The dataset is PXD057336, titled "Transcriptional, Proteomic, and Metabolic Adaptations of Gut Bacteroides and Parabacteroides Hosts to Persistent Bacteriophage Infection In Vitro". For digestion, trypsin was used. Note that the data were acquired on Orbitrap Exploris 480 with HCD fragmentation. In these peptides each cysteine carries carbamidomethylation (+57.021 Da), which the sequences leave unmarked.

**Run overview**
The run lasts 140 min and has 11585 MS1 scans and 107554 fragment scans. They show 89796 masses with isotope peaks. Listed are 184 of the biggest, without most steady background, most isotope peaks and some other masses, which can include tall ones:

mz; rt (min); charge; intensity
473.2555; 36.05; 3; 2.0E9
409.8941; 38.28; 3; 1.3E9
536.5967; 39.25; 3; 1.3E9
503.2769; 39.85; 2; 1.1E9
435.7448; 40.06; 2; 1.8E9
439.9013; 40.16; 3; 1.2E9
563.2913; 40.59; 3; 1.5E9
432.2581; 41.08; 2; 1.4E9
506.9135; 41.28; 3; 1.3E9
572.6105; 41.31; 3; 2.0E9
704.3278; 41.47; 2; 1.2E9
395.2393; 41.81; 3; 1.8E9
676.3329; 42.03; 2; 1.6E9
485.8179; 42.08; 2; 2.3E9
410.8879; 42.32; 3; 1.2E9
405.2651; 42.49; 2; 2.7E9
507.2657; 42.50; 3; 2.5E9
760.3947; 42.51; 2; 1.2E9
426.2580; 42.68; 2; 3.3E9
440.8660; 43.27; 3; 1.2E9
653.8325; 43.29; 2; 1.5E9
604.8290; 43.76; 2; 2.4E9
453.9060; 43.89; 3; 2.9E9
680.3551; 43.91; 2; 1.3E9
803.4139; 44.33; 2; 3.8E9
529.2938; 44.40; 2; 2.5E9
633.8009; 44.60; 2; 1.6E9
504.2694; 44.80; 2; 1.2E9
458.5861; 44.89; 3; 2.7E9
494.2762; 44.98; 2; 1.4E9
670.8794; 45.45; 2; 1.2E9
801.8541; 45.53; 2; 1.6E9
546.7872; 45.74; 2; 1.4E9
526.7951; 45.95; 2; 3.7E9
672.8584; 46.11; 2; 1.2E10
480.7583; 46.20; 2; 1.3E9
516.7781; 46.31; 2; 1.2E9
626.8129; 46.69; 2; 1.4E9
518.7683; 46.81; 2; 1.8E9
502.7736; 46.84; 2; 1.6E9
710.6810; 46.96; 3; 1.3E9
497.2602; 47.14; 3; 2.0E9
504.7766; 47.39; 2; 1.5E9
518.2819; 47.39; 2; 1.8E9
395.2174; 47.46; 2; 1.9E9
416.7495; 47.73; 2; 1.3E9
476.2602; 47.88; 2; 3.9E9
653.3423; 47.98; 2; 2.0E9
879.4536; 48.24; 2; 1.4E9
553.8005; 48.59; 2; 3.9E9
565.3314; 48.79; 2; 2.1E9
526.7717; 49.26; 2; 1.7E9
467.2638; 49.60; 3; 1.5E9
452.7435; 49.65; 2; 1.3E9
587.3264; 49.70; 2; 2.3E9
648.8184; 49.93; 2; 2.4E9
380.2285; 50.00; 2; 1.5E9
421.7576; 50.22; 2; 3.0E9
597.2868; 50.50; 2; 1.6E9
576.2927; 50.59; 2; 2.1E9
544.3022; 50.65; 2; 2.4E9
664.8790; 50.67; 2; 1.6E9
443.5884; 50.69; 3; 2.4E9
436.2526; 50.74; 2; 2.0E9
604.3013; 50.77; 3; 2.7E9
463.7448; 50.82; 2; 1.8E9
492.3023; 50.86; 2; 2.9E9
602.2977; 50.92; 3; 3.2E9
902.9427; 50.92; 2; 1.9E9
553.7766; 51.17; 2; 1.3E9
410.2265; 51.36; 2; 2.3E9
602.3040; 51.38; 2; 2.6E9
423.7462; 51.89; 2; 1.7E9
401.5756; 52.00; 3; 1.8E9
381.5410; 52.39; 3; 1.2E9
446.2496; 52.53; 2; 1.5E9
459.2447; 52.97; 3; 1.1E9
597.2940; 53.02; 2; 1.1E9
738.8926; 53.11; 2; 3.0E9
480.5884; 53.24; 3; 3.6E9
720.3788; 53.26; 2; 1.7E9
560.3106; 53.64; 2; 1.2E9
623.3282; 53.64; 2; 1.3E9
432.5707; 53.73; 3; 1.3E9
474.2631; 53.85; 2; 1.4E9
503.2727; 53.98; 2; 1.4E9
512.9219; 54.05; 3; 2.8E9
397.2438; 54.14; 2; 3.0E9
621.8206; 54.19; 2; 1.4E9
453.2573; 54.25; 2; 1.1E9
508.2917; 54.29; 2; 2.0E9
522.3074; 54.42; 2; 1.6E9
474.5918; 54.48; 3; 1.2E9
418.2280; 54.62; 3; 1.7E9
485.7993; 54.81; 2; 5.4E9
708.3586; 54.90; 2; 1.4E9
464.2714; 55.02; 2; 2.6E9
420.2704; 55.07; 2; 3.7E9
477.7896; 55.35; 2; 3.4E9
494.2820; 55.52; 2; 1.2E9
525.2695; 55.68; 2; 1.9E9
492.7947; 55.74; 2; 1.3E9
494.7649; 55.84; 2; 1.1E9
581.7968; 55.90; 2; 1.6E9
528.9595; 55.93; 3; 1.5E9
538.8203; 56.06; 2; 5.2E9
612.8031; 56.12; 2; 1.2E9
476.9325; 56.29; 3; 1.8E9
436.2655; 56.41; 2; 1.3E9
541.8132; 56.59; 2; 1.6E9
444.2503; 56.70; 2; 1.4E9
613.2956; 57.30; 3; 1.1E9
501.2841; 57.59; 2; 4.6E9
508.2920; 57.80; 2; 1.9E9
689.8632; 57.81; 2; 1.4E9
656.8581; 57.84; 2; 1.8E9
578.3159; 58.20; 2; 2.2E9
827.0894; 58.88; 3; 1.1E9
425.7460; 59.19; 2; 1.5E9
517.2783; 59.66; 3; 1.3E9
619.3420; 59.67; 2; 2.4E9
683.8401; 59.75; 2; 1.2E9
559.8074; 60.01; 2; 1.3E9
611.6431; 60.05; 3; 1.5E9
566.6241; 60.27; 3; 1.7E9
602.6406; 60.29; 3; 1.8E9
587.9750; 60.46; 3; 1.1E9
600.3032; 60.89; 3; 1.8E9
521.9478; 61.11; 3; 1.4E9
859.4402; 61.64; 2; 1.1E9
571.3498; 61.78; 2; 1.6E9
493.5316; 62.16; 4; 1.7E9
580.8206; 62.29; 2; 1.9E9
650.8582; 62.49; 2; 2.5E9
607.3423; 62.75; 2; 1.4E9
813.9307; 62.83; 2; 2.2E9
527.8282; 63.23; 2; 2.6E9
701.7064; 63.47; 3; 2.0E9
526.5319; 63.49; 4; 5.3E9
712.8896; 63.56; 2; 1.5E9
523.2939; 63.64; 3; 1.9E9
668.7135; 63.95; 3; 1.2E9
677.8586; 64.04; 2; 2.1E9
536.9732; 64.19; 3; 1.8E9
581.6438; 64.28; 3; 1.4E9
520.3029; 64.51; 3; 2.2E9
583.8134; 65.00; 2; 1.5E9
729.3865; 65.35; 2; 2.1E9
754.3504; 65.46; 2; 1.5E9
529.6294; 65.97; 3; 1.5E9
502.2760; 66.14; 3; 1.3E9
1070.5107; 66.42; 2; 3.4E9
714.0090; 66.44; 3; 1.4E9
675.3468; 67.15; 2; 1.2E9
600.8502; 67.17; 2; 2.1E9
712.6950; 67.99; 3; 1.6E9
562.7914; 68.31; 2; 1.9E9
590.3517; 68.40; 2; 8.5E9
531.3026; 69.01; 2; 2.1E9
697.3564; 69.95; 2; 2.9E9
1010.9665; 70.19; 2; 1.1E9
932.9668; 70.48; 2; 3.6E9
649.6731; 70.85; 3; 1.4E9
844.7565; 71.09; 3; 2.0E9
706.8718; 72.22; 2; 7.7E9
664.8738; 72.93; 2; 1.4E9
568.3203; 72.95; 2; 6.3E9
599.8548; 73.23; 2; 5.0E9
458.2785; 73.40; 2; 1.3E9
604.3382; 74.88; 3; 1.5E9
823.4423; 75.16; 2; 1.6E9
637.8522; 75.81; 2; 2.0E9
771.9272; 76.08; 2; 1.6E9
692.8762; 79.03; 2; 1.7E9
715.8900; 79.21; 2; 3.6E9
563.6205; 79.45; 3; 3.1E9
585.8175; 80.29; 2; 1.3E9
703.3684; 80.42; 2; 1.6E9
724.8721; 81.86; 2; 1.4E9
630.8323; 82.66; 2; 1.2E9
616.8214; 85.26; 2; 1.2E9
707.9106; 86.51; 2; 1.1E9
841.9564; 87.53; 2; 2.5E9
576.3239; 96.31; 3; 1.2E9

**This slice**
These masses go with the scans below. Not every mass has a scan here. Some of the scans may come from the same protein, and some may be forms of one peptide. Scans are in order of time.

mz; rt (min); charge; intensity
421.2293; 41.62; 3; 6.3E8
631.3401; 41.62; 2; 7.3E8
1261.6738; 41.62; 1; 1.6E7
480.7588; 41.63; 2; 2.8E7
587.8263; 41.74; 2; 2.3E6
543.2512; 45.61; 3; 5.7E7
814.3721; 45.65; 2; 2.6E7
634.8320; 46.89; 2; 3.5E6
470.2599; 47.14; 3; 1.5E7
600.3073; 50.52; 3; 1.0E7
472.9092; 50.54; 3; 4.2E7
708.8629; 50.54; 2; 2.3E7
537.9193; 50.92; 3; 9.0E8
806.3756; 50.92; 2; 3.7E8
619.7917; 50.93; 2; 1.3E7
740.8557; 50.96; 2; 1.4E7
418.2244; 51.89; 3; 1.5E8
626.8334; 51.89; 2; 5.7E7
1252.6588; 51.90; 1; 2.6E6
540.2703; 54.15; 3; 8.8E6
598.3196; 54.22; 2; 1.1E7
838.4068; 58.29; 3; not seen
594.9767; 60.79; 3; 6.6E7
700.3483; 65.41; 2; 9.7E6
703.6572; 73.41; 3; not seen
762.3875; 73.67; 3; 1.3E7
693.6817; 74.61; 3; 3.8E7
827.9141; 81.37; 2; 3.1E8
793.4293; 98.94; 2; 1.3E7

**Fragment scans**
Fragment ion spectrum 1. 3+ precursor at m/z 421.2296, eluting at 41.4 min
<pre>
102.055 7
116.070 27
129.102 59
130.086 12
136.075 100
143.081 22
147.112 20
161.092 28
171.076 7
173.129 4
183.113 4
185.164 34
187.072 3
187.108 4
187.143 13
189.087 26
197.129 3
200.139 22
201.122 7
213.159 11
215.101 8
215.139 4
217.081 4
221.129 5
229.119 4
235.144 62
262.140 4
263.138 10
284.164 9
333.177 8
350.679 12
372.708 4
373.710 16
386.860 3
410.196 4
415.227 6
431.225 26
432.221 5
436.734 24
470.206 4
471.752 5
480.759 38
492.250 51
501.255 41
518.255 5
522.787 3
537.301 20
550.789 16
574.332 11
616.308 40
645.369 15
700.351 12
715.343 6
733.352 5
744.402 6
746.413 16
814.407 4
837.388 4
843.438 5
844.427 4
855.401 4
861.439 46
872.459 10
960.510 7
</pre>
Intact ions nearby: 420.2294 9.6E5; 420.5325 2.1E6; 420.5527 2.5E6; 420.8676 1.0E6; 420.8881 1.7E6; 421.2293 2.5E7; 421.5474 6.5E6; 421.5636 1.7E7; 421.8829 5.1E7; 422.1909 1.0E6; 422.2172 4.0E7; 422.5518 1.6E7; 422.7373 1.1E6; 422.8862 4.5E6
Sequences that fit:
#1 STLVDTAGRVDK: 99%
From: Large ribosomal subunit protein bL31B (rpmE2, A0A139KYB1, Bacteroides intestinalis)
Marked peaks:
129.10: y1-H2O
130.09: y1-NH3
147.11: y1
161.09: a2
171.08: b2-H2O
189.09: b2
262.14: y2
373.71: y7^2
415.23: precursor-H2O^3
431.23: y8^2
471.75: y9-H2O^2
480.76: y9^2
537.30: y10^2
574.33: y5
645.37: y6
746.41: y7
843.44: y8-H2O
861.44: y8
960.51: y9
Likely interfering peptide: YVEGAKPWGEK [z=3] - b2 263.14, y3 333.18, y5 616.31, y6 744.40, y8 872.46

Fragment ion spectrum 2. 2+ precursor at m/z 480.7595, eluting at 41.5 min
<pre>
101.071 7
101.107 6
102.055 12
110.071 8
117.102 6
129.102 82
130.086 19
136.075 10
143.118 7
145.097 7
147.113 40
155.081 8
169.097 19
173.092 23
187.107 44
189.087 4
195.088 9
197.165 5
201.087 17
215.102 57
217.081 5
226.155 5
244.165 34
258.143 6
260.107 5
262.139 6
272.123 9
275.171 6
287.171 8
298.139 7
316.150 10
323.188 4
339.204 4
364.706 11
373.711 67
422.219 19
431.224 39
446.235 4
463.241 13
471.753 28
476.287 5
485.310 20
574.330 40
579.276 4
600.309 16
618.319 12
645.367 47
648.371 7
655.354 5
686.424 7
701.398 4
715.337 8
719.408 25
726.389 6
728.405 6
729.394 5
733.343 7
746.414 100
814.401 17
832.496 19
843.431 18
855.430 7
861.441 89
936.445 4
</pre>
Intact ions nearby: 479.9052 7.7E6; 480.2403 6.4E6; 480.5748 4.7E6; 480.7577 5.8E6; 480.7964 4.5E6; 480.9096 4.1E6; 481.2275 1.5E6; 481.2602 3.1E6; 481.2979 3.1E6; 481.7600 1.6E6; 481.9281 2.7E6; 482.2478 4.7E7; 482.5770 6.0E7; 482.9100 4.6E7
Compared with scan 1, this peptide measures about 301.16 Da lighter. The two peak together, so the shorter may have broken off the longer in the ion source. Recurring here: scan 1's y1, y2, y5, y6, y7, y7^2, y8 and y8^2.
Sequences that fit:
#1 VDTAGRVDK: 99%
From: Large ribosomal subunit protein bL31B (rpmE2, A0A139KYB1, Bacteroides intestinalis)
Marked peaks:
101.11: imm. K
129.10: y1-H2O
130.09: y1-NH3
145.10: int. TA-CO
147.11: y1
155.08: int. TA-H2O
173.09: int. TA
187.11: a2
189.09: int. DT-CO
215.10: b2
217.08: int. DT
262.14: y2
298.14: b3-H2O
316.15: b3
323.19: y6^2
364.71: y7-H2O^2
373.71: y7^2
422.22: y8-H2O^2
431.22: y8^2
471.75: precursor-H2O^2
574.33: y5
600.31: b6
645.37: y6
728.41: y7-H2O
729.39: y7-NH3
746.41: y7
814.40: b8
843.43: y8-H2O
861.44: y8

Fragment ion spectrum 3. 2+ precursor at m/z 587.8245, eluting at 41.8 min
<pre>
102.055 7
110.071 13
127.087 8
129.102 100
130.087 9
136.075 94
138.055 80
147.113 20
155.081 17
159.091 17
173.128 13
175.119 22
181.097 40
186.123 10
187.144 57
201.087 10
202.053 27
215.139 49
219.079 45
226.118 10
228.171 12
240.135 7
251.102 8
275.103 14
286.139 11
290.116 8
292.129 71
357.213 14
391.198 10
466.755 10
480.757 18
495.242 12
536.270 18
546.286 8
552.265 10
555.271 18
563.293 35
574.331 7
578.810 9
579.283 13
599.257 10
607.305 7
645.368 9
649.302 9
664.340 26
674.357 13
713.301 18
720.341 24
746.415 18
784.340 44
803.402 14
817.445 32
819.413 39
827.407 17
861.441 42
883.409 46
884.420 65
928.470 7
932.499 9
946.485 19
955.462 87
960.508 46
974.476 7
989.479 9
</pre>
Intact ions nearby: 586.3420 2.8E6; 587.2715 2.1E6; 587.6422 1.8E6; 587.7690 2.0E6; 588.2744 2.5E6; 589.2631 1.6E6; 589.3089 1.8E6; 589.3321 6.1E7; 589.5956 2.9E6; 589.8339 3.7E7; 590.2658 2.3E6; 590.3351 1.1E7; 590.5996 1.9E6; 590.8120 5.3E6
Relative to scan 1, the neutral mass is about 87.03 Da lighter. The peaks in common include that scan's y1, y5, y6, y7, y8, y9 and y9^2.
Sequences that fit:
#1 TLVDTAGRVDK: 99%
From: Large ribosomal subunit protein bL31B (rpmE2, A0A139KYB1, Bacteroides intestinalis)
Marked peaks:
129.10: y1-H2O
130.09: y1-NH3
147.11: y1
187.14: a2
215.14: b2
480.76: y9^2
574.33: y5
645.37: y6
746.42: y7
861.44: y8
960.51: y9

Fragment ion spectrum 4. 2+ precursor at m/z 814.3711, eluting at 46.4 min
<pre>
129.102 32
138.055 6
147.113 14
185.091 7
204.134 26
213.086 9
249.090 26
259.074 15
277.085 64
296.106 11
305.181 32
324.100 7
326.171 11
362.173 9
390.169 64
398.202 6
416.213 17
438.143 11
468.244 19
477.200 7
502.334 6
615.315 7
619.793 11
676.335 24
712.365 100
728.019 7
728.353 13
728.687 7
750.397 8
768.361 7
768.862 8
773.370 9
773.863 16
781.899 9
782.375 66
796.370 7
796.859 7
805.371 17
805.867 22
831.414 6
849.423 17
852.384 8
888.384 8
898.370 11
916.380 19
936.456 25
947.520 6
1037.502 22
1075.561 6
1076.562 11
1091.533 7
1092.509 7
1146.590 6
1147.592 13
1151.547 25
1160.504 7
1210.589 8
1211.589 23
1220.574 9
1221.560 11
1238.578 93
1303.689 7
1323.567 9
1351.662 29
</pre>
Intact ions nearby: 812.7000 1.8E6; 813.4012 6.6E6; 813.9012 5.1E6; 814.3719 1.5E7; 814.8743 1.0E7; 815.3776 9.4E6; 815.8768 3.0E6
Sequences that fit:
#1 M(ox)EISNTSHPFYTGK: 99%
From: Large ribosomal subunit protein bL31B (rpmE2, A0A139KYB1, Bacteroides intestinalis)
Marked peaks:
129.10: y1-H2O
147.11: y1
204.13: y2
213.09: b2-CH4SO
249.09: a2
259.07: b2-H2O
277.09: b2
305.18: y3
326.17: b3-CH4SO
362.17: a3
390.17: b3
416.21: y7-H2O^2
468.24: y4
477.20: b4
615.32: y5
619.79: y11^2
676.34: y12^2
712.37: y6
782.38: precursor-CH4SO^2
805.37: precursor-H2O^2
805.87: precursor-NH3^2
831.41: y7-H2O
849.42: y7
852.38: b8-CH4SO
888.38: a8
898.37: b8-H2O
916.38: b8
936.46: y8
1037.50: y9
1151.55: y10
1160.50: b10
1220.57: y11-H2O
1221.56: y11-NH3
1238.58: y11
1323.57: b11
1351.66: y12

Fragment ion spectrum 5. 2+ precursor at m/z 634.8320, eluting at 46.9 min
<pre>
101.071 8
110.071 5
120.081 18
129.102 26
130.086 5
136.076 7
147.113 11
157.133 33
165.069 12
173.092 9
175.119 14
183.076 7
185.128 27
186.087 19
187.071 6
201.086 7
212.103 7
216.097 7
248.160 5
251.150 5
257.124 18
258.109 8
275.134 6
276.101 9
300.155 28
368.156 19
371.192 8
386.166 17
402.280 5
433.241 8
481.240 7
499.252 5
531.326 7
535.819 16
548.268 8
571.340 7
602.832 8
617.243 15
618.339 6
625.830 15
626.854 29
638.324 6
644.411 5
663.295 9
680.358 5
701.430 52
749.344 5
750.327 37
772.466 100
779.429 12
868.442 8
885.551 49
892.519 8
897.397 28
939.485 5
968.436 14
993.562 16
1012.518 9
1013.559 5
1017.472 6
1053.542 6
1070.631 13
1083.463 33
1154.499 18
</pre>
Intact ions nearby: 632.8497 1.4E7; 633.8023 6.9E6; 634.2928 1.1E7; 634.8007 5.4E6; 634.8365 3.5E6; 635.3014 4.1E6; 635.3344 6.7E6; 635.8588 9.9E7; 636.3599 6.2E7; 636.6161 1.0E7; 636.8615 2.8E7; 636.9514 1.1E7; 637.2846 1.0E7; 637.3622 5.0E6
Sequences that fit:
#1 M(ox)QTIVEEFKK: 90%
From: Thioredoxin (DWX27_03425, A0A3E4KYB7, Bacteroides intestinalis)
Marked peaks:
101.07: imm. Q
120.08: imm. F
129.10: y1-H2O
130.09: y1-NH3
147.11: y1
212.10: b2-CH4SO
276.10: b2
602.83: precursor-CH4SO^2
625.83: precursor-H2O^2
680.36: y5
779.43: y6
892.52: y7
993.56: y8
Likely interfering peptide: IADAFSNDANTK [z=2] - b2 185.13, y2 248.16, b3 300.16, b4 371.19, y4 433.24, y5 548.27, y7 749.34

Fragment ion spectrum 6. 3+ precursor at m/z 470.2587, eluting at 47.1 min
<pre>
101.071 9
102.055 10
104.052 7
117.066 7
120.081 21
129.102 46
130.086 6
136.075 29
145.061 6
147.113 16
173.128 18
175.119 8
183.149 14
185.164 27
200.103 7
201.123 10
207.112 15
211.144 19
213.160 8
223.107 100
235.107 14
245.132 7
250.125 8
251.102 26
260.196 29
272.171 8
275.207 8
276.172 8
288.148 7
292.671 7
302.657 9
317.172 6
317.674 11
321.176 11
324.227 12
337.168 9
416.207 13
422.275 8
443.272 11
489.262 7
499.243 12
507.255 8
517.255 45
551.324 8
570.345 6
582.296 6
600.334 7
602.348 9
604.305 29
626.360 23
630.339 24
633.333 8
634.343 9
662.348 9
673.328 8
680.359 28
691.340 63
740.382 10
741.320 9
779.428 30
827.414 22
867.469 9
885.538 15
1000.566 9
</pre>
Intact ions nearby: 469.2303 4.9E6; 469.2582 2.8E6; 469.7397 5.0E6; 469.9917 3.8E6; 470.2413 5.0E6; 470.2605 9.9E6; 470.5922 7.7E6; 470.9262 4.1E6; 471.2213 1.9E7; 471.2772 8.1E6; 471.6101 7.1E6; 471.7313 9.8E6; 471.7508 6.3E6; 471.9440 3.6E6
Compared with scan 5, this peptide measures about 140.10 Da heavier. Shared peaks include scan 5's y1, y5 and y6. Moved by the same mass: scan 5's b2 to 416.21 (b3 here).
Sequences that fit:
#1 RMQTIVEEFKK: 99%
From: Thioredoxin (DWX27_03425, A0A3E4KYB7, Bacteroides intestinalis)
Marked peaks:
101.07: imm. Q
102.06: imm. E
104.05: imm. M
120.08: imm. F
129.10: y1-H2O
130.09: y1-NH3
147.11: y1
250.13: b4-H2O^2
275.21: y2
288.15: b2
416.21: b3
422.28: y3
489.26: a4
499.24: b4-H2O
517.26: b4
551.32: y4
602.35: a5
630.34: b5
662.35: y5-H2O
680.36: y5
779.43: y6
Likely interfering peptide: SYSPWSSK [z=2] - b2 251.10, y3 321.18, y4 507.26, y5 604.31, y6 691.34

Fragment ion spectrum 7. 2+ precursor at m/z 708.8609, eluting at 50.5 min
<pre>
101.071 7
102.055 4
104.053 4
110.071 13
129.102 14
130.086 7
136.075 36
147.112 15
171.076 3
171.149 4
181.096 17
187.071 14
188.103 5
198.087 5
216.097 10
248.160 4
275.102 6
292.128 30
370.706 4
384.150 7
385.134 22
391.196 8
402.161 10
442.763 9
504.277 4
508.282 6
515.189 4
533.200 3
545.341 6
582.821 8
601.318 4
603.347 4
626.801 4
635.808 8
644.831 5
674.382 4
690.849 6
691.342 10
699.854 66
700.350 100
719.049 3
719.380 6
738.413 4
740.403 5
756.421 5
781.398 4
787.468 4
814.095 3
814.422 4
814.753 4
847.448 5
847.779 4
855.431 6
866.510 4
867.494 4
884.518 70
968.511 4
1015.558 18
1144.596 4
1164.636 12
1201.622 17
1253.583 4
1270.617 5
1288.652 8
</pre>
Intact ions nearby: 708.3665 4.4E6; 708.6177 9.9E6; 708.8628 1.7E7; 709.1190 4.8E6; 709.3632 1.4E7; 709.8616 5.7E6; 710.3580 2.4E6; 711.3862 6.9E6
Sequences that fit:
#1 QSGEMPLERLEK: 99%
From: Thioredoxin (DWX27_03425, A0A3E4KYB7, Bacteroides intestinalis)
Marked peaks:
101.07: a1
102.06: imm. E
104.05: imm. M
129.10: y1-H2O
130.09: y1-NH3
147.11: y1
187.07: int. GE
188.10: a2
198.09: b2-H2O
216.10: b2
384.15: b4-H2O
385.13: b4-NH3
402.16: b4
442.76: y7^2
508.28: y8^2
515.19: b5-H2O
533.20: b5
545.34: y4
601.32: y10^2
626.80: b11-H2O^2
635.81: b11^2
644.83: y11^2
674.38: y5
699.85: precursor-H2O^2
700.35: precursor-NH3^2
738.41: int. PLERLE
787.47: y6
866.51: y7-H2O
867.49: y7-NH3
884.52: y7
1015.56: y8
1144.60: y9
1201.62: y10
1253.58: b11-NH3
1270.62: b11
1288.65: y11
Likely interfering peptide: YQVVADHKSEVHATTPVLDHVNAATK [z=4] - y2 248.16, b2 292.13, b3 391.20, y5 504.28, y6 603.35, y7 740.40, y8 855.43, y9 968.51, y11 1164.64

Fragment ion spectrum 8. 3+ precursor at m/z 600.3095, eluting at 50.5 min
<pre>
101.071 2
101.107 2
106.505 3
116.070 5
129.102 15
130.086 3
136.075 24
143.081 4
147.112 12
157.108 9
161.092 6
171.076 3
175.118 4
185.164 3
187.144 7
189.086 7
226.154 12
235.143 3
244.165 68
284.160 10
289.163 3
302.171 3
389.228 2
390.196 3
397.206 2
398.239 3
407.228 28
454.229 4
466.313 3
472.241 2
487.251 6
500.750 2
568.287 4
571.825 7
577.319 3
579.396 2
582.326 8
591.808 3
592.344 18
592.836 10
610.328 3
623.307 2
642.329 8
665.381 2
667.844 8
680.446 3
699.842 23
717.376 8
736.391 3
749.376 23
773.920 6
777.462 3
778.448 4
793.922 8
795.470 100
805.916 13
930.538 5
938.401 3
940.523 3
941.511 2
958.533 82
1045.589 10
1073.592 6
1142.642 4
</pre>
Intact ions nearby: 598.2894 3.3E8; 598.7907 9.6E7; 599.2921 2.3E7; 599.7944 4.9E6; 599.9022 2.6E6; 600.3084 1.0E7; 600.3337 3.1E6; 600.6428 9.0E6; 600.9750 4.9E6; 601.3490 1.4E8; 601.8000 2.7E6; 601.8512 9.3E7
Relative to scan 1, the neutral mass is about 537.24 Da heavier. The peaks in common include scan 1's b2. Shifted by that mass, divided by the ion's charge: that scan's y7^2 to 642.33 (y11^2 here), y8^2 to 699.84 (y12^2 here), y9^2 to 749.38 (y13^2 here), y10^2 to 805.92 (y14^2 here).
Sequences that fit:
#1 STLVDTAGRVDKFM(ox)SR: 90%
From: Large ribosomal subunit protein bL31B (rpmE2, A0A139KYB1, Bacteroides intestinalis)
Marked peaks:
101.11: imm. K
157.11: y1-H2O
161.09: a2
171.08: b2-H2O
175.12: y1
189.09: b2
284.16: b3-H2O
302.17: b3
591.81: y10^2
610.33: y11-CH4SO^2
642.33: y11^2
667.84: y12-CH4SO^2
699.84: y12^2
717.38: y13-CH4SO^2
749.38: y13^2
773.92: y14-CH4SO^2
805.92: y14^2

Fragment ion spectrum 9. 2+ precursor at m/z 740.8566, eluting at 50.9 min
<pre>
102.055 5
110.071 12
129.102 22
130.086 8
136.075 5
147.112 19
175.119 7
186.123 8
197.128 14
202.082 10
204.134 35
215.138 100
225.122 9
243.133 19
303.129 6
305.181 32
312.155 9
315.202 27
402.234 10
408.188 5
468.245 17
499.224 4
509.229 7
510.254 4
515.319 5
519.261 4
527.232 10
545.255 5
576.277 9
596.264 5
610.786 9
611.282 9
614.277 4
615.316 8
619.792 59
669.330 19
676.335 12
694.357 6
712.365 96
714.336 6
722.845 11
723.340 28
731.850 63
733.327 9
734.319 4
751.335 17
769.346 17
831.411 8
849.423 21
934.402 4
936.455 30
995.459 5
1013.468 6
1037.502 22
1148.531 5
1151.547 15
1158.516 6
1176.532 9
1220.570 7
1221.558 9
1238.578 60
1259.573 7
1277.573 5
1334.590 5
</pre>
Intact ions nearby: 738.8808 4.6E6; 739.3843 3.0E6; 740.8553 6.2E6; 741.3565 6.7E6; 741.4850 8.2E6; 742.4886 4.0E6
Against scan 4, this peptide measures about 147.03 Da lighter. The peaks in common include that scan's y6, y7, y8, y9, y10, y11, y11^2 and y12^2. Moved by the same mass: that scan's b3 to 243.13 (b2 here), b8 to 769.35 (b7 here), b10 to 1013.47 (b9 here), b11 to 1176.53 (b10 here).
Sequences that fit:
#1 EISNTSHPFYTGK: 99%
From: Large ribosomal subunit protein bL31B (rpmE2, A0A139KYB1, Bacteroides intestinalis)
Marked peaks:
102.06: a1
110.07: imm. H
129.10: y1-H2O
130.09: y1-NH3
136.08: imm. Y
147.11: y1
186.12: y2-H2O
202.08: int. SN
204.13: y2
215.14: a2
225.12: b2-H2O
243.13: b2
303.13: int. SNT
305.18: y3
312.16: b3-H2O
408.19: int. PFY
468.25: y4
510.25: y9-H2O^2
545.26: b5
576.28: y10^2
610.79: y11-H2O^2
611.28: y11-NH3^2
614.28: b6-H2O
615.32: y5
619.79: y11^2
676.34: y12^2
694.36: y6-H2O
712.37: y6
731.85: precursor-H2O^2
751.34: b7-H2O
769.35: b7
831.41: y7-H2O
849.42: y7
936.46: y8
995.46: b9-H2O
1013.47: b9
1037.50: y9
1148.53: a10
1151.55: y10
1158.52: b10-H2O
1176.53: b10
1220.57: y11-H2O
1221.56: y11-NH3
1238.58: y11
1259.57: b11-H2O
1277.57: b11
1334.59: b12

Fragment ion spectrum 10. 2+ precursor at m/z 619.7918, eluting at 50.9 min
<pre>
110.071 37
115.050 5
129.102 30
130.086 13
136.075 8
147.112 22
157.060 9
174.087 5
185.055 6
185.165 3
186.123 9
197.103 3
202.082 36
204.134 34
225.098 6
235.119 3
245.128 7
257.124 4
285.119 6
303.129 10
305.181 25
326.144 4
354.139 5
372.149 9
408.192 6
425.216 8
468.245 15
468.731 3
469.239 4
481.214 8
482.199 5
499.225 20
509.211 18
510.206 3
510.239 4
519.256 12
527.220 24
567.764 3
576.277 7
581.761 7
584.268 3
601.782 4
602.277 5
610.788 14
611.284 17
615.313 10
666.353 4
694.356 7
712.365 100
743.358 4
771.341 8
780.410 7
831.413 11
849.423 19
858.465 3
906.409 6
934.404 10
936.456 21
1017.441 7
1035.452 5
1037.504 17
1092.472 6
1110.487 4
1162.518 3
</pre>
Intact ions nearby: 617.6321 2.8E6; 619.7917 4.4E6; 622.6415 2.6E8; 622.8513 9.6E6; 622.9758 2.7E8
Relative to scan 9, the neutral mass is about 242.13 Da lighter. The two peak together, so the shorter may have broken off the longer in the ion source. Recurring here: that scan's y3, y4, y5, y6, y7, y8, y9 and y10^2. Shifted by that mass: that scan's b5 to 303.13 (b3 here), b7 to 527.22 (b5 here), b9 to 771.34 (b7 here), b10 to 934.40 (b8 here), b11 to 1035.45 (b9 here).
Sequences that fit:
#1 SNTSHPFYTGK: 99%
From: Large ribosomal subunit protein bL31B (rpmE2, A0A139KYB1, Bacteroides intestinalis)
Marked peaks:
110.07: imm. H
129.10: y1-H2O
130.09: y1-NH3
136.08: imm. Y
147.11: y1
174.09: a2
185.06: b2-NH3
186.12: y2-H2O
197.10: int. SH-CO
202.08: b2
204.13: y2
225.10: int. SH
235.12: int. HP
245.13: int. PF
285.12: b3-H2O
303.13: b3
305.18: y3
326.14: int. TSH
372.15: b4-H2O
408.19: int. PFY
425.22: y7^2
468.25: y4
468.73: y8^2
499.23: a5
509.21: b5-H2O
519.26: y9^2
527.22: b5
567.76: y10-NH3^2
576.28: y10^2
610.79: precursor-H2O^2
611.28: precursor-NH3^2
615.31: y5
694.36: y6-H2O
712.37: y6
771.34: b7
831.41: y7-H2O
849.42: y7
906.41: a8
934.40: b8
936.46: y8
1017.44: b9-H2O
1035.45: b9
1037.50: y9
1092.47: b10

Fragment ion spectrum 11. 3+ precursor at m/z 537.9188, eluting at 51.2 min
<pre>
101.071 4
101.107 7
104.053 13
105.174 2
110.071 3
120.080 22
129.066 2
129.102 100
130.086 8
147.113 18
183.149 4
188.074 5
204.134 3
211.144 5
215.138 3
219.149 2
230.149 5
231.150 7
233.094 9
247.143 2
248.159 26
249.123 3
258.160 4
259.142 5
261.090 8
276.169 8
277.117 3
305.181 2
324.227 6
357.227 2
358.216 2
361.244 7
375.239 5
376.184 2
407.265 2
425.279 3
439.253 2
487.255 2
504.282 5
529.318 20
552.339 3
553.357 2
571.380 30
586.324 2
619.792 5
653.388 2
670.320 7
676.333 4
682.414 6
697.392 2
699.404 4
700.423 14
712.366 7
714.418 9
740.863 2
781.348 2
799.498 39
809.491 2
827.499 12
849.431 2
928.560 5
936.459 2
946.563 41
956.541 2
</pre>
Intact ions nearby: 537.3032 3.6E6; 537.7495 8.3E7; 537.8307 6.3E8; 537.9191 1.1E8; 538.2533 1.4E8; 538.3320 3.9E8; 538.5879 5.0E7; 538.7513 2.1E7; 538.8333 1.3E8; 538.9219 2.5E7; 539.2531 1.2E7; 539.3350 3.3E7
Compared with scan 4, the neutral mass is about 15.99 Da lighter. Recurring here: scan 4's y1, y2, y3, y6, y7, y8, y11^2 and y12^2. Moved by the same mass: that scan's b2 to 261.09.
Sequences that fit:
#1 MEISNTSHPFYTGK: 99%
From: Large ribosomal subunit protein bL31B (rpmE2, A0A139KYB1, Bacteroides intestinalis)
Marked peaks:
101.11: imm. K
104.05: imm. M
110.07: imm. H
120.08: imm. F
129.10: y1-H2O
130.09: y1-NH3
147.11: y1
204.13: y2
233.09: a2
261.09: b2
305.18: y3
619.79: y11^2
676.33: y12^2
712.37: y6
740.86: y13^2
849.43: y7
936.46: y8
Likely interfering peptide: KFVEPLITK [z=2] - y2 248.16, b2 276.17, y3 361.24, b3 375.24, b4 504.28, y5 571.38, y6 700.42, b6 714.42, b7 827.50, y8 946.56

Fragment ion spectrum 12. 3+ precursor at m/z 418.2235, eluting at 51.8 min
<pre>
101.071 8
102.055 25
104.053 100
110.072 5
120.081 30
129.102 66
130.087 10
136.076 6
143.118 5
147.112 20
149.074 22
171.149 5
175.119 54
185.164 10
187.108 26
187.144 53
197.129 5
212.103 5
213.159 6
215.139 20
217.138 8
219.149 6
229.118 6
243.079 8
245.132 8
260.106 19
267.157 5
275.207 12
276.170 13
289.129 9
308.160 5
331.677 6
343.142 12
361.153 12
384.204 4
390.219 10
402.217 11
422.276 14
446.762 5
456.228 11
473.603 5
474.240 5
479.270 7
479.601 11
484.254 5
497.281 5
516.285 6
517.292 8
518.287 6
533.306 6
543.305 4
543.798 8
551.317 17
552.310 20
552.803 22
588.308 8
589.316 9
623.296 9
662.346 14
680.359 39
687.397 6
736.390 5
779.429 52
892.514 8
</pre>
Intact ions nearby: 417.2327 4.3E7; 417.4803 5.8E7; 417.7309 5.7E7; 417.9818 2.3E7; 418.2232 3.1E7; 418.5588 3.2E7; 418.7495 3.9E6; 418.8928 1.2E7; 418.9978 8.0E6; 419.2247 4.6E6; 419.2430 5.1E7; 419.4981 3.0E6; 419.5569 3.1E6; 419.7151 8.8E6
Against scan 5, this peptide measures about 16.00 Da lighter. Shared peaks include that scan's y1, y5, y6 and y7. Shifted by that mass: that scan's b2 to 260.11.
Sequences that fit:
#1 MQTIVEEFKK: 99%
From: Thioredoxin (DWX27_03425, A0A3E4KYB7, Bacteroides intestinalis)
Marked peaks:
101.07: imm. Q
102.06: imm. E
104.05: imm. M
120.08: imm. F
129.10: y1-H2O
130.09: y1-NH3
147.11: y1
185.16: int. IV-CO
187.14: int. TI-CO
197.13: int. TI-H2O
213.16: int. IV
215.14: int. TI
229.12: int. VE
243.08: b2-NH3
260.11: b2
267.16: y4-H2O^2
275.21: y2
276.17: int. FK
331.68: y5-H2O^2
343.14: b3-H2O
361.15: b3
390.22: y6^2
422.28: y3
446.76: y7^2
456.23: b4-H2O
474.24: b4
497.28: y8^2
533.31: y4-H2O
551.32: y4
552.31: y9-H2O^2
552.80: y9-NH3^2
662.35: y5-H2O
680.36: y5
779.43: y6
892.51: y7

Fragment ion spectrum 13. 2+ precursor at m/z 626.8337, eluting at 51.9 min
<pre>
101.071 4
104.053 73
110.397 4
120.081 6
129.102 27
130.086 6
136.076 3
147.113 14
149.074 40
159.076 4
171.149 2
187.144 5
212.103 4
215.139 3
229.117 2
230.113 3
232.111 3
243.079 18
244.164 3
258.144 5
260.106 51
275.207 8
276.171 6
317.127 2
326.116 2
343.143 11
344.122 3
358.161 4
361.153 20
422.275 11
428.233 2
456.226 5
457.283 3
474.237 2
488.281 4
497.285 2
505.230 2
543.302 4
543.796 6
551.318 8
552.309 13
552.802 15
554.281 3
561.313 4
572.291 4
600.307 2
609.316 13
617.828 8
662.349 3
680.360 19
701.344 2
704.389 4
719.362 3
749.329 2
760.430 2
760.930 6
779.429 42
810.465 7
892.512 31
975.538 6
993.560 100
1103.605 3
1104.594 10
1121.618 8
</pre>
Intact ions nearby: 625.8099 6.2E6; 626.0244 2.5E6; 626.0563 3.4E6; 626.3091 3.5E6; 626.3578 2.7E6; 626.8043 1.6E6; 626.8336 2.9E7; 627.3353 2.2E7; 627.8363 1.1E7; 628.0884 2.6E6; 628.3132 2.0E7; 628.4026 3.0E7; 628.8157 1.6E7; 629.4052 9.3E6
Same neutral mass as scan 12, in a different charge state and at about the same time. Shared peaks include scan 12's y1, y2, y3, y4, y5, y6, y7 and y8^2.
Sequences that fit:
#1 MQTIVEEFKK: 99%
From: Thioredoxin (DWX27_03425, A0A3E4KYB7, Bacteroides intestinalis)
Marked peaks:
101.07: imm. Q
104.05: imm. M
120.08: imm. F
129.10: y1-H2O
130.09: y1-NH3
147.11: y1
187.14: int. TI-CO
212.10: int. QT-H2O
215.14: int. TI
229.12: int. VE
230.11: int. QT
232.11: a2
243.08: b2-NH3
260.11: b2
275.21: y2
276.17: int. FK
343.14: b3-H2O
358.16: int. VEE
361.15: b3
422.28: y3
456.23: b4-H2O
474.24: b4
488.28: y8-H2O^2
497.29: y8^2
505.23: int. VEEF
551.32: y4
552.31: y9-H2O^2
552.80: y9-NH3^2
561.31: y9^2
617.83: precursor-H2O^2
662.35: y5-H2O
680.36: y5
779.43: y6
892.51: y7
993.56: y8
1103.61: y9-H2O
1104.59: y9-NH3
1121.62: y9

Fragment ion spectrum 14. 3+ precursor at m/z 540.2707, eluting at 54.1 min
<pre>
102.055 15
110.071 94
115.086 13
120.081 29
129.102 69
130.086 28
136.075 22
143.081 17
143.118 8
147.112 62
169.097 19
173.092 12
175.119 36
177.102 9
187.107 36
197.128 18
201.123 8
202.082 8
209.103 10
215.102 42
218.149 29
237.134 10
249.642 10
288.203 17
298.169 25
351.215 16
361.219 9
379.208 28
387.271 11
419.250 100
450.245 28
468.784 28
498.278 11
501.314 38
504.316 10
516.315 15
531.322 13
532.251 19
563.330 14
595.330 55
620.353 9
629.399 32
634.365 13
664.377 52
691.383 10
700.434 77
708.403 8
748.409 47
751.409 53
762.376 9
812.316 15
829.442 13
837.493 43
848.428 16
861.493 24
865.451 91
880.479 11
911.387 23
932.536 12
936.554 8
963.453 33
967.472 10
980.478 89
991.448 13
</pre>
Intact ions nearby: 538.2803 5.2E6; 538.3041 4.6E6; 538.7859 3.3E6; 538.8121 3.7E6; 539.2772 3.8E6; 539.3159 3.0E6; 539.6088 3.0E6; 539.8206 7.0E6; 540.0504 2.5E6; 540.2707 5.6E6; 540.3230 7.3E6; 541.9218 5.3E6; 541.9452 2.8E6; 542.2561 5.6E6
Sequences that fit:
#1 GFEHPEDVLPHSVR: 90%
From: DNA-binding protein (DWX27_08915, A0A415AMC9, Bacteroides intestinalis)
Marked peaks:
102.06: imm. E
110.07: imm. H
120.08: imm. F
175.12: y1
177.10: a2
249.64: y4^2
298.17: y5^2
361.22: y3
498.28: y4
595.33: y5
691.38: y6-NH3
812.32: b7
911.39: b8

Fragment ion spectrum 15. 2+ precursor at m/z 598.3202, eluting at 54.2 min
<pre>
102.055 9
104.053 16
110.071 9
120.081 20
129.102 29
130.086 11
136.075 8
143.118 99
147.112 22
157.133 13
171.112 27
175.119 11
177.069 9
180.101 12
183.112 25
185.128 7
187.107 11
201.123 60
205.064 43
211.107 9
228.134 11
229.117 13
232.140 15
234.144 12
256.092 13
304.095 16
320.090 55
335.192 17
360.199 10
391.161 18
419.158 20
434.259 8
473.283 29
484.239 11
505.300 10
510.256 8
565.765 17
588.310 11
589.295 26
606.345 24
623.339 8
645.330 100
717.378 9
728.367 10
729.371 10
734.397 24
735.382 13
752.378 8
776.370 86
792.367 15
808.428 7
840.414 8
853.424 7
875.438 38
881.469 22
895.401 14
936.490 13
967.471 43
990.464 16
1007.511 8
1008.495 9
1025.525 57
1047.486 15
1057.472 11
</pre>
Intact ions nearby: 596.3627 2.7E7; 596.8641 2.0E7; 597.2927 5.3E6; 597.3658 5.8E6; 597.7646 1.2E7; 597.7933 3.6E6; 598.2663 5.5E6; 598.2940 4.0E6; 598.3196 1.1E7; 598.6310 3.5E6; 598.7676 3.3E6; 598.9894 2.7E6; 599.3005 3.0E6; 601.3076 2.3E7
Sequences that fit:
#1 GIGSFQTAVTSK: 99%
From: DNA-binding protein (DWX27_08915, A0A415AMC9, Bacteroides intestinalis)
Marked peaks:
120.08: imm. F
129.10: y1-H2O
130.09: y1-NH3
143.12: a2
147.11: y1
171.11: b2
228.13: b3
234.14: y2
335.19: y3
434.26: y4
505.30: y5
606.35: y6
717.38: y7-NH3
734.40: y7
881.47: y8
1007.51: y10-H2O
1008.50: y10-NH3
1025.53: y10
Likely interfering peptide: M(ox)GDVMGDLQGR [z=2] - y1 175.12, b2 205.06, y2 232.14, b3 320.09, y3 360.20, b4 419.16, y4 473.28, y5 588.31, y6 645.33, y7 776.37, y8 875.44, y9 990.46, y10 1047.49

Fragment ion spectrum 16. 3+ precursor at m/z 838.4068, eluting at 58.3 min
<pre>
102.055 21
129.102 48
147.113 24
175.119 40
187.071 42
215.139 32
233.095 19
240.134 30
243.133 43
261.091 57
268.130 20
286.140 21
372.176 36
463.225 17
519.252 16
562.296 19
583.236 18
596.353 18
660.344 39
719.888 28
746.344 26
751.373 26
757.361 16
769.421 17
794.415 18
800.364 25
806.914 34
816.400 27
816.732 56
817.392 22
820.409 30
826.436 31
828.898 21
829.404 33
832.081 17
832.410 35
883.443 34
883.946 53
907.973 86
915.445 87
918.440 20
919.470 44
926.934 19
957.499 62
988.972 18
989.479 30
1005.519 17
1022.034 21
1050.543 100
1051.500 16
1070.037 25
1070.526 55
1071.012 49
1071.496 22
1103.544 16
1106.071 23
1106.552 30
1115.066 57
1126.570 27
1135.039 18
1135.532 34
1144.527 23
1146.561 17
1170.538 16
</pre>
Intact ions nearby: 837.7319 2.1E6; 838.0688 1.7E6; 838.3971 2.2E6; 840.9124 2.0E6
Sequences that fit:
#1 MEISNTSHPFYTGKSTLVDTAGR picked at isotope +1: 70%
#2 MEISN(deam)TSHPFYTGKSTLVDTAGR: 5%
From: Large ribosomal subunit protein bL31B (rpmE2, A0A139KYB1, Bacteroides intestinalis), if the peptide is right
Marked peaks (first sequence):
102.06: imm. E
175.12: y1
233.10: a2
261.09: b2
519.25: y5
806.91: y15^2
832.08: precursor-H2O^3
832.41: precursor-NH3^3
919.47: y9
988.97: b18-NH3^2
989.48: b18-NH3^2+i
1070.04: y20^2
1126.57: y21^2
1144.53: b10

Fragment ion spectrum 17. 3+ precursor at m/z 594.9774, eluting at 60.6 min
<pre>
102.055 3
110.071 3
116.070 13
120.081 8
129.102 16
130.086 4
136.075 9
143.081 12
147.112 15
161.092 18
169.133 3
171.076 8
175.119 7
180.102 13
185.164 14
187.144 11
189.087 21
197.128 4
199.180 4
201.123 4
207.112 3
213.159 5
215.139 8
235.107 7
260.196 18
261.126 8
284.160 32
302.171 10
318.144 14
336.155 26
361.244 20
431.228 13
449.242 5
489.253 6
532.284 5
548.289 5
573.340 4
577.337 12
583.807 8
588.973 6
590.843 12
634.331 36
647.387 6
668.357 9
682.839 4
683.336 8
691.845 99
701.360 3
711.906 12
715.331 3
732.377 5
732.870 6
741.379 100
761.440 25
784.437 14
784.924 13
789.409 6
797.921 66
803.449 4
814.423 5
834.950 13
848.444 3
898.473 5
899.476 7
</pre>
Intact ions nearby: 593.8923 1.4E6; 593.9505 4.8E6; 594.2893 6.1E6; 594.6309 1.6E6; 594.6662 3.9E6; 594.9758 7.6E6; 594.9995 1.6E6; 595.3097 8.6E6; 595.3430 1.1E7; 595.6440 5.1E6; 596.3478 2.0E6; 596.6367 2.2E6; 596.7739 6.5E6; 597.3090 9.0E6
Relative to scan 8, the neutral mass is about 16.00 Da lighter. Recurring here: that scan's b2, b3 and y1. Shifted by that mass, divided by the ion's charge: scan 8's y10^2 to 583.81, y11^2 to 634.33, y12^2 to 691.85, y13^2 to 741.38, y14^2 to 797.92.
Sequences that fit:
#1 STLVDTAGRVDKFMSR: 99%
From: Large ribosomal subunit protein bL31B (rpmE2, A0A139KYB1, Bacteroides intestinalis)
Marked peaks:
120.08: imm. F
161.09: a2
171.08: b2-H2O
175.12: y1
185.16: int. LV-CO
187.14: int. TL-CO
189.09: b2
197.13: int. TL-H2O
213.16: int. LV
215.14: int. TL
284.16: b3-H2O
302.17: b3
532.28: y14^3
548.29: y9^2
583.81: y10^2
588.97: precursor-H2O^3
634.33: y11^2
668.36: y5
682.84: y12-H2O^2
683.34: y12-NH3^2
691.85: y12^2
732.38: y13-H2O^2
732.87: y13-NH3^2
741.38: y13^2
789.41: y14-NH3^2
797.92: y14^2
848.44: y15^2

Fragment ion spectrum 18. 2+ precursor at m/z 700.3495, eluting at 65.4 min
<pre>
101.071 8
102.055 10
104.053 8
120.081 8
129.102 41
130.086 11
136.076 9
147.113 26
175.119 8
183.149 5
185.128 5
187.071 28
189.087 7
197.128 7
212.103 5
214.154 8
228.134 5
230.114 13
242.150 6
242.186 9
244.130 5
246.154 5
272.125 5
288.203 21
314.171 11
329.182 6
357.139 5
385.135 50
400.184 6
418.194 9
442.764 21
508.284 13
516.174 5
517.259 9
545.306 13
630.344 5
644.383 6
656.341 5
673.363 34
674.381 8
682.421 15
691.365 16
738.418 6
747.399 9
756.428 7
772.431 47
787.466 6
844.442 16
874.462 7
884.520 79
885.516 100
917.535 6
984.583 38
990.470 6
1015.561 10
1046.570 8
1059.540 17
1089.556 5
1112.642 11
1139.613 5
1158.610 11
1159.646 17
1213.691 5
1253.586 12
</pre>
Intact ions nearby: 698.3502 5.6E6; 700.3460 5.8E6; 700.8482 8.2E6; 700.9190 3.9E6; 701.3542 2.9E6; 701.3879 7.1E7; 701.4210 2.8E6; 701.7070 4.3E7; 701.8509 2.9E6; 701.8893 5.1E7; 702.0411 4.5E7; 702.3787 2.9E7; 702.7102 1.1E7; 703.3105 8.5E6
Compared with scan 7, this peptide measures about 17.02 Da lighter. The peaks in common include that scan's y1, y5, y6, y7, y7^2, y8 and y8^2. Shifted by that mass: that scan's b4 to 385.14, b5 to 516.17, b11 to 1253.59.
Sequences that fit:
#1 (pyro)-QSGEMPLERLEK: 90%
From: Thioredoxin (DWX27_03425, A0A3E4KYB7, Bacteroides intestinalis)
Marked peaks:
101.07: imm. Q
102.06: imm. E
104.05: imm. M
129.10: y1-H2O
130.09: y1-NH3
147.11: y1
357.14: a4
385.14: b4
442.76: y7^2
508.28: y8^2
516.17: b5
674.38: y5
738.42: int. PLERLE
787.47: y6
884.52: y7
1015.56: y8
1253.59: b11

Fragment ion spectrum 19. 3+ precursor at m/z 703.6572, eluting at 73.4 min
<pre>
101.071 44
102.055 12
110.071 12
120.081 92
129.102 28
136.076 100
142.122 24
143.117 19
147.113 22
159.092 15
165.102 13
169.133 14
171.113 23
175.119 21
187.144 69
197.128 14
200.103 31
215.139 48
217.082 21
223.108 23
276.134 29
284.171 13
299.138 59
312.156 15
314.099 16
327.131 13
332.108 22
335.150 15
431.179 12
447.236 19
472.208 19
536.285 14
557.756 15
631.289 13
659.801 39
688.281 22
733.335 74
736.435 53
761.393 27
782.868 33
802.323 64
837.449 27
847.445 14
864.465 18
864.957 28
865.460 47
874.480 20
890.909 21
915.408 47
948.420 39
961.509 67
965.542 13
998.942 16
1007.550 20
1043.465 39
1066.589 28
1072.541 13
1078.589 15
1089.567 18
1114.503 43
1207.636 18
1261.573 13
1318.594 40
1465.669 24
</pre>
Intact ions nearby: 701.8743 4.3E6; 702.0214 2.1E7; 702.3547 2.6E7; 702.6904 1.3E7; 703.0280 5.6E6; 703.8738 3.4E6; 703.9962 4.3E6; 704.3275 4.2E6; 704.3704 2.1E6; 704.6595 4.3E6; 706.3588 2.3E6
Sequences that fit:
#1 DGIDWTLNQFEEEFTHK: 90%
From: Site-specific tyrosine recombinase XerD (PDLFYP31_00074, A0A6N2YLG3, Parabacteroides distasonis)
Marked peaks:
101.07: imm. Q
102.06: imm. E
110.07: imm. H
120.08: imm. F
129.10: y1-H2O
147.11: y1
159.09: imm. W
284.17: y2
688.28: b6
915.41: b8
1043.47: b9

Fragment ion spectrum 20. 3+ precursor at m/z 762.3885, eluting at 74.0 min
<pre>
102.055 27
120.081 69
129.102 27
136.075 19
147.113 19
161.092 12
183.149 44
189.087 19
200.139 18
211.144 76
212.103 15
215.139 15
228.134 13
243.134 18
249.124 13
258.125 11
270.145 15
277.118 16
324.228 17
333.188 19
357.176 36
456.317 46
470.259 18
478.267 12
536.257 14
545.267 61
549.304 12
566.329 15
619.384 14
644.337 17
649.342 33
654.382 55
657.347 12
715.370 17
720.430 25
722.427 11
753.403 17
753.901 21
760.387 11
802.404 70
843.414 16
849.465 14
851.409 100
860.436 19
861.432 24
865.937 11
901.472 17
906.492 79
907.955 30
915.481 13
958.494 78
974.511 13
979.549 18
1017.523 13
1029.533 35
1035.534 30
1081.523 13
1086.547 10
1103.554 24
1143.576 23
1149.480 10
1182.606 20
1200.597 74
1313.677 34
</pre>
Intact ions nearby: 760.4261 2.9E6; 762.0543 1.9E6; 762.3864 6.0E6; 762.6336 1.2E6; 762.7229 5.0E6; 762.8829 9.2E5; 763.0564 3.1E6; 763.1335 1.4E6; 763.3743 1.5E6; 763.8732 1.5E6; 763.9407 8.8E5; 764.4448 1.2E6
Sequences that fit:
#1 STVNTKETIEFEGETYPLVK: 99%
From: Large ribosomal subunit protein bL31B (rpmE2, A0A139KYB1, Bacteroides intestinalis)
Marked peaks:
102.06: imm. E
120.08: imm. F
129.10: y1-H2O
136.08: imm. Y
147.11: y1
161.09: a2
189.09: b2
270.15: b3-H2O
456.32: y4
619.38: y5
720.43: y6
760.39: b7
843.41: b8-H2O
849.47: y7
861.43: b8
906.49: y8
974.51: b9
1017.52: y9-H2O
1035.53: y9
1103.55: b10
1182.61: y10

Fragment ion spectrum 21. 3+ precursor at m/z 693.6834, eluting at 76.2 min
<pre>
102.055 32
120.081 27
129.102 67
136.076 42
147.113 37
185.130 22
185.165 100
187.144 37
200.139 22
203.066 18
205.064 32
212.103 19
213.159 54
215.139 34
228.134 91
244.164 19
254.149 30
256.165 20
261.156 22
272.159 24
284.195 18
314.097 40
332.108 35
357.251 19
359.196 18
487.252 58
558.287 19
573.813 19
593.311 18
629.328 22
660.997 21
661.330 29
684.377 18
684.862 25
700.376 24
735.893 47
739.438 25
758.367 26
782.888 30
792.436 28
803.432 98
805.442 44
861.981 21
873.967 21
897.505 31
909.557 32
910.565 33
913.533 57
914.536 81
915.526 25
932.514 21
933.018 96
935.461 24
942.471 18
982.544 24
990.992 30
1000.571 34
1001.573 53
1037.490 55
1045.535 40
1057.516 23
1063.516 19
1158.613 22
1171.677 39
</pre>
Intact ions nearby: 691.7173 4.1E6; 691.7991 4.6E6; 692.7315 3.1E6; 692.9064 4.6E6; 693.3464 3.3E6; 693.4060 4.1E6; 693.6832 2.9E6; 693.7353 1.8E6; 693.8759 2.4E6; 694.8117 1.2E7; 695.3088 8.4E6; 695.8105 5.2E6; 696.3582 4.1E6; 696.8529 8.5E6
Sequences that fit: unidentified
Some peaks fit a peptide that may have been co-isolated: DSEYLATLKEGIEAAPENK [z=3] - y1 147.11, b2 203.07, y2 261.16, b3 332.11, y4 487.25, y5 558.29, y6 629.33, y7 758.37, y10 1057.52

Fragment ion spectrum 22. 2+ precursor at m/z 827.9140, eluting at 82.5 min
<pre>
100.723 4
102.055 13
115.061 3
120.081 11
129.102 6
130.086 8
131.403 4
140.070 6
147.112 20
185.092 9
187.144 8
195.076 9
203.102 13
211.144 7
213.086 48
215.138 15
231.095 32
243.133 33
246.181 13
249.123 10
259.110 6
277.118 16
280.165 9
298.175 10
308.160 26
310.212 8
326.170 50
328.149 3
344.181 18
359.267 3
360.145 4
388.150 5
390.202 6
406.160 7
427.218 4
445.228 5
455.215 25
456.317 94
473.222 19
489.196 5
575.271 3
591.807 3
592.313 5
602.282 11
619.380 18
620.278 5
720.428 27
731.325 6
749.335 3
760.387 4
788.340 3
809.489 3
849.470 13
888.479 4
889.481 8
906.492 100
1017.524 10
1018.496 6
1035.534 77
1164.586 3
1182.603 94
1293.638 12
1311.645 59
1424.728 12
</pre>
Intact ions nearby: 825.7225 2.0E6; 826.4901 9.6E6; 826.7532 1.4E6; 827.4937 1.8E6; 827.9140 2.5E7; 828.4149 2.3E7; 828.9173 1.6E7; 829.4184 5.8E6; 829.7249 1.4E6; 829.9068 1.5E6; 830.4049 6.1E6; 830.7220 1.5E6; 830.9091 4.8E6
Relative to scan 20, this peptide measures about 630.33 Da lighter. The peaks in common include scan 20's y1, y4, y5, y6, y7, y8, y9 and y10. Shifted by that mass: scan 20's b8 to 231.10 (b2 here), b9 to 344.18 (b3 here), b10 to 473.22 (b4 here).
Sequences that fit:
#1 ETIEFEGETYPLVK: 99%
From: Large ribosomal subunit protein bL31B (rpmE2, A0A139KYB1, Bacteroides intestinalis)
Marked peaks:
102.06: a1
120.08: imm. F
129.10: y1-H2O
130.09: y1-NH3
147.11: y1
187.14: int. TI-CO
203.10: a2
211.14: int. PL
213.09: b2-H2O
215.14: int. TI
231.10: b2
243.13: int. IE
246.18: y2
249.12: int. EF-CO
259.11: int. EF-H2O
277.12: int. EF
310.21: int. PLV
326.17: b3-H2O
344.18: b3
359.27: y3
388.15: int. EFE-H2O
390.20: int. IEF
406.16: int. EFE
445.23: a4
455.22: b4-H2O
456.32: y4
473.22: b4
591.81: y10^2
602.28: b5-H2O
619.38: y5
720.43: y6
731.33: b6-H2O
749.34: b6
788.34: b7-H2O
849.47: y7
888.48: y8-H2O
906.49: y8
1017.52: y9-H2O
1035.53: y9
1164.59: y10-H2O
1182.60: y10
1293.64: y11-H2O
1311.65: y11
1424.73: y12

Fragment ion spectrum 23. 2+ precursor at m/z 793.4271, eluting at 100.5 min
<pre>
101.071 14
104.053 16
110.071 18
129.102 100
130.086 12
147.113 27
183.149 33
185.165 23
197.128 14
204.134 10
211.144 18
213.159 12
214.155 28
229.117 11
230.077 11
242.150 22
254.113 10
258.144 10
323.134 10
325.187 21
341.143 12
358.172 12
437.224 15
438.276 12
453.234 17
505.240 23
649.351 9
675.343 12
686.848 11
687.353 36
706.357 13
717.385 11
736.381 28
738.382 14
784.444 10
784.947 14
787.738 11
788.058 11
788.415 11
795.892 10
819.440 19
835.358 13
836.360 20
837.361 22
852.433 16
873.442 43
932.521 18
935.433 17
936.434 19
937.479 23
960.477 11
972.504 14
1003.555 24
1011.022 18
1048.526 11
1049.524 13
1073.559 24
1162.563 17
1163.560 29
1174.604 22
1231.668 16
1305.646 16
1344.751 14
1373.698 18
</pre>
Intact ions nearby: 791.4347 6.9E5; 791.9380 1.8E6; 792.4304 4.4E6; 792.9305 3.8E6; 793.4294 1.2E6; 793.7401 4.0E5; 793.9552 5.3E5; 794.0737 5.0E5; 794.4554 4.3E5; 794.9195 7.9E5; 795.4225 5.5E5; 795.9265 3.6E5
Sequences that fit: none found

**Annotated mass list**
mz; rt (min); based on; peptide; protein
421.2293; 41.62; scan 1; STLVDTAGRVDK; rpmE2
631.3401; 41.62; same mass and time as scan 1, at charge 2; STLVDTAGRVDK; rpmE2
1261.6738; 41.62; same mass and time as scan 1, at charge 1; STLVDTAGRVDK; rpmE2
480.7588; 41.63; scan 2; VDTAGRVDK; rpmE2
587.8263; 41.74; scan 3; TLVDTAGRVDK; rpmE2
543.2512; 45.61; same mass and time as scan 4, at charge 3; M(ox)EISNTSHPFYTGK; rpmE2
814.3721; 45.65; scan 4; M(ox)EISNTSHPFYTGK; rpmE2
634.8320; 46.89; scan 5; M(ox)QTIVEEFKK; Thioredoxin (A0A3E4KYB7)
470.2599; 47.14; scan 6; RMQTIVEEFKK; Thioredoxin (A0A3E4KYB7)
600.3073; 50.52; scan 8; STLVDTAGRVDKFM(ox)SR; rpmE2
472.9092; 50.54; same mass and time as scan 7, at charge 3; QSGEMPLERLEK; Thioredoxin (A0A3E4KYB7)
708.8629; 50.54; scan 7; QSGEMPLERLEK; Thioredoxin (A0A3E4KYB7)
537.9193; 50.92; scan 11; MEISNTSHPFYTGK; rpmE2
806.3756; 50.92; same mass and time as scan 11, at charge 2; MEISNTSHPFYTGK; rpmE2
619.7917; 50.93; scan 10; SNTSHPFYTGK; rpmE2
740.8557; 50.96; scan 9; EISNTSHPFYTGK; rpmE2
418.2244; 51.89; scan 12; MQTIVEEFKK; Thioredoxin (A0A3E4KYB7)
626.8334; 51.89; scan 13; MQTIVEEFKK; Thioredoxin (A0A3E4KYB7)
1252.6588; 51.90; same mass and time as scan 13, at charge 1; MQTIVEEFKK; Thioredoxin (A0A3E4KYB7)
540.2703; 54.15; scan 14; GFEHPEDVLPHSVR; DNA-binding protein (A0A415AMC9)
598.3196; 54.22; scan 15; GIGSFQTAVTSK; DNA-binding protein (A0A415AMC9)
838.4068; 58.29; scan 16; MEISNTSHPFYTGKSTLVDTAGR picked at isotope +1 (uncertain); rpmE2, if the peptide is right
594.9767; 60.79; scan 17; STLVDTAGRVDKFMSR; rpmE2
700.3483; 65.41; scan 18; (pyro)-QSGEMPLERLEK; Thioredoxin (A0A3E4KYB7)
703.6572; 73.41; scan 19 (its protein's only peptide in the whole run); DGIDWTLNQFEEEFTHK; Site-specific tyrosine recombinase XerD (A0A6N2YLG3) (rests on one peptide)
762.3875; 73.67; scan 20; STVNTKETIEFEGETYPLVK; rpmE2
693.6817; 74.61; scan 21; unknown; -
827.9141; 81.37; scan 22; ETIEFEGETYPLVK; rpmE2
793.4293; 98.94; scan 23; unknown; -

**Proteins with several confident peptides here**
- Scans 1, 2, 3, 4, 8, 9, 10, 11, 17, 20 and 22: 9 peptides of Large ribosomal subunit protein bL31B (rpmE2, A0A139KYB1, Bacteroides intestinalis). These scans cover residues 28-77 of its 84 residues. Scan 16 may belong here too.
- Scans 5, 6, 7, 12, 13 and 18: 3 peptides of Thioredoxin (DWX27_03425, A0A3E4KYB7, Bacteroides intestinalis). These scans cover residues 36-46 and 89-100 of its 107 residues.
- Scans 14 and 15: 2 peptides of DNA-binding protein (DWX27_08915, A0A415AMC9, Bacteroides intestinalis). These scans cover residues 80-105 of its 160 residues.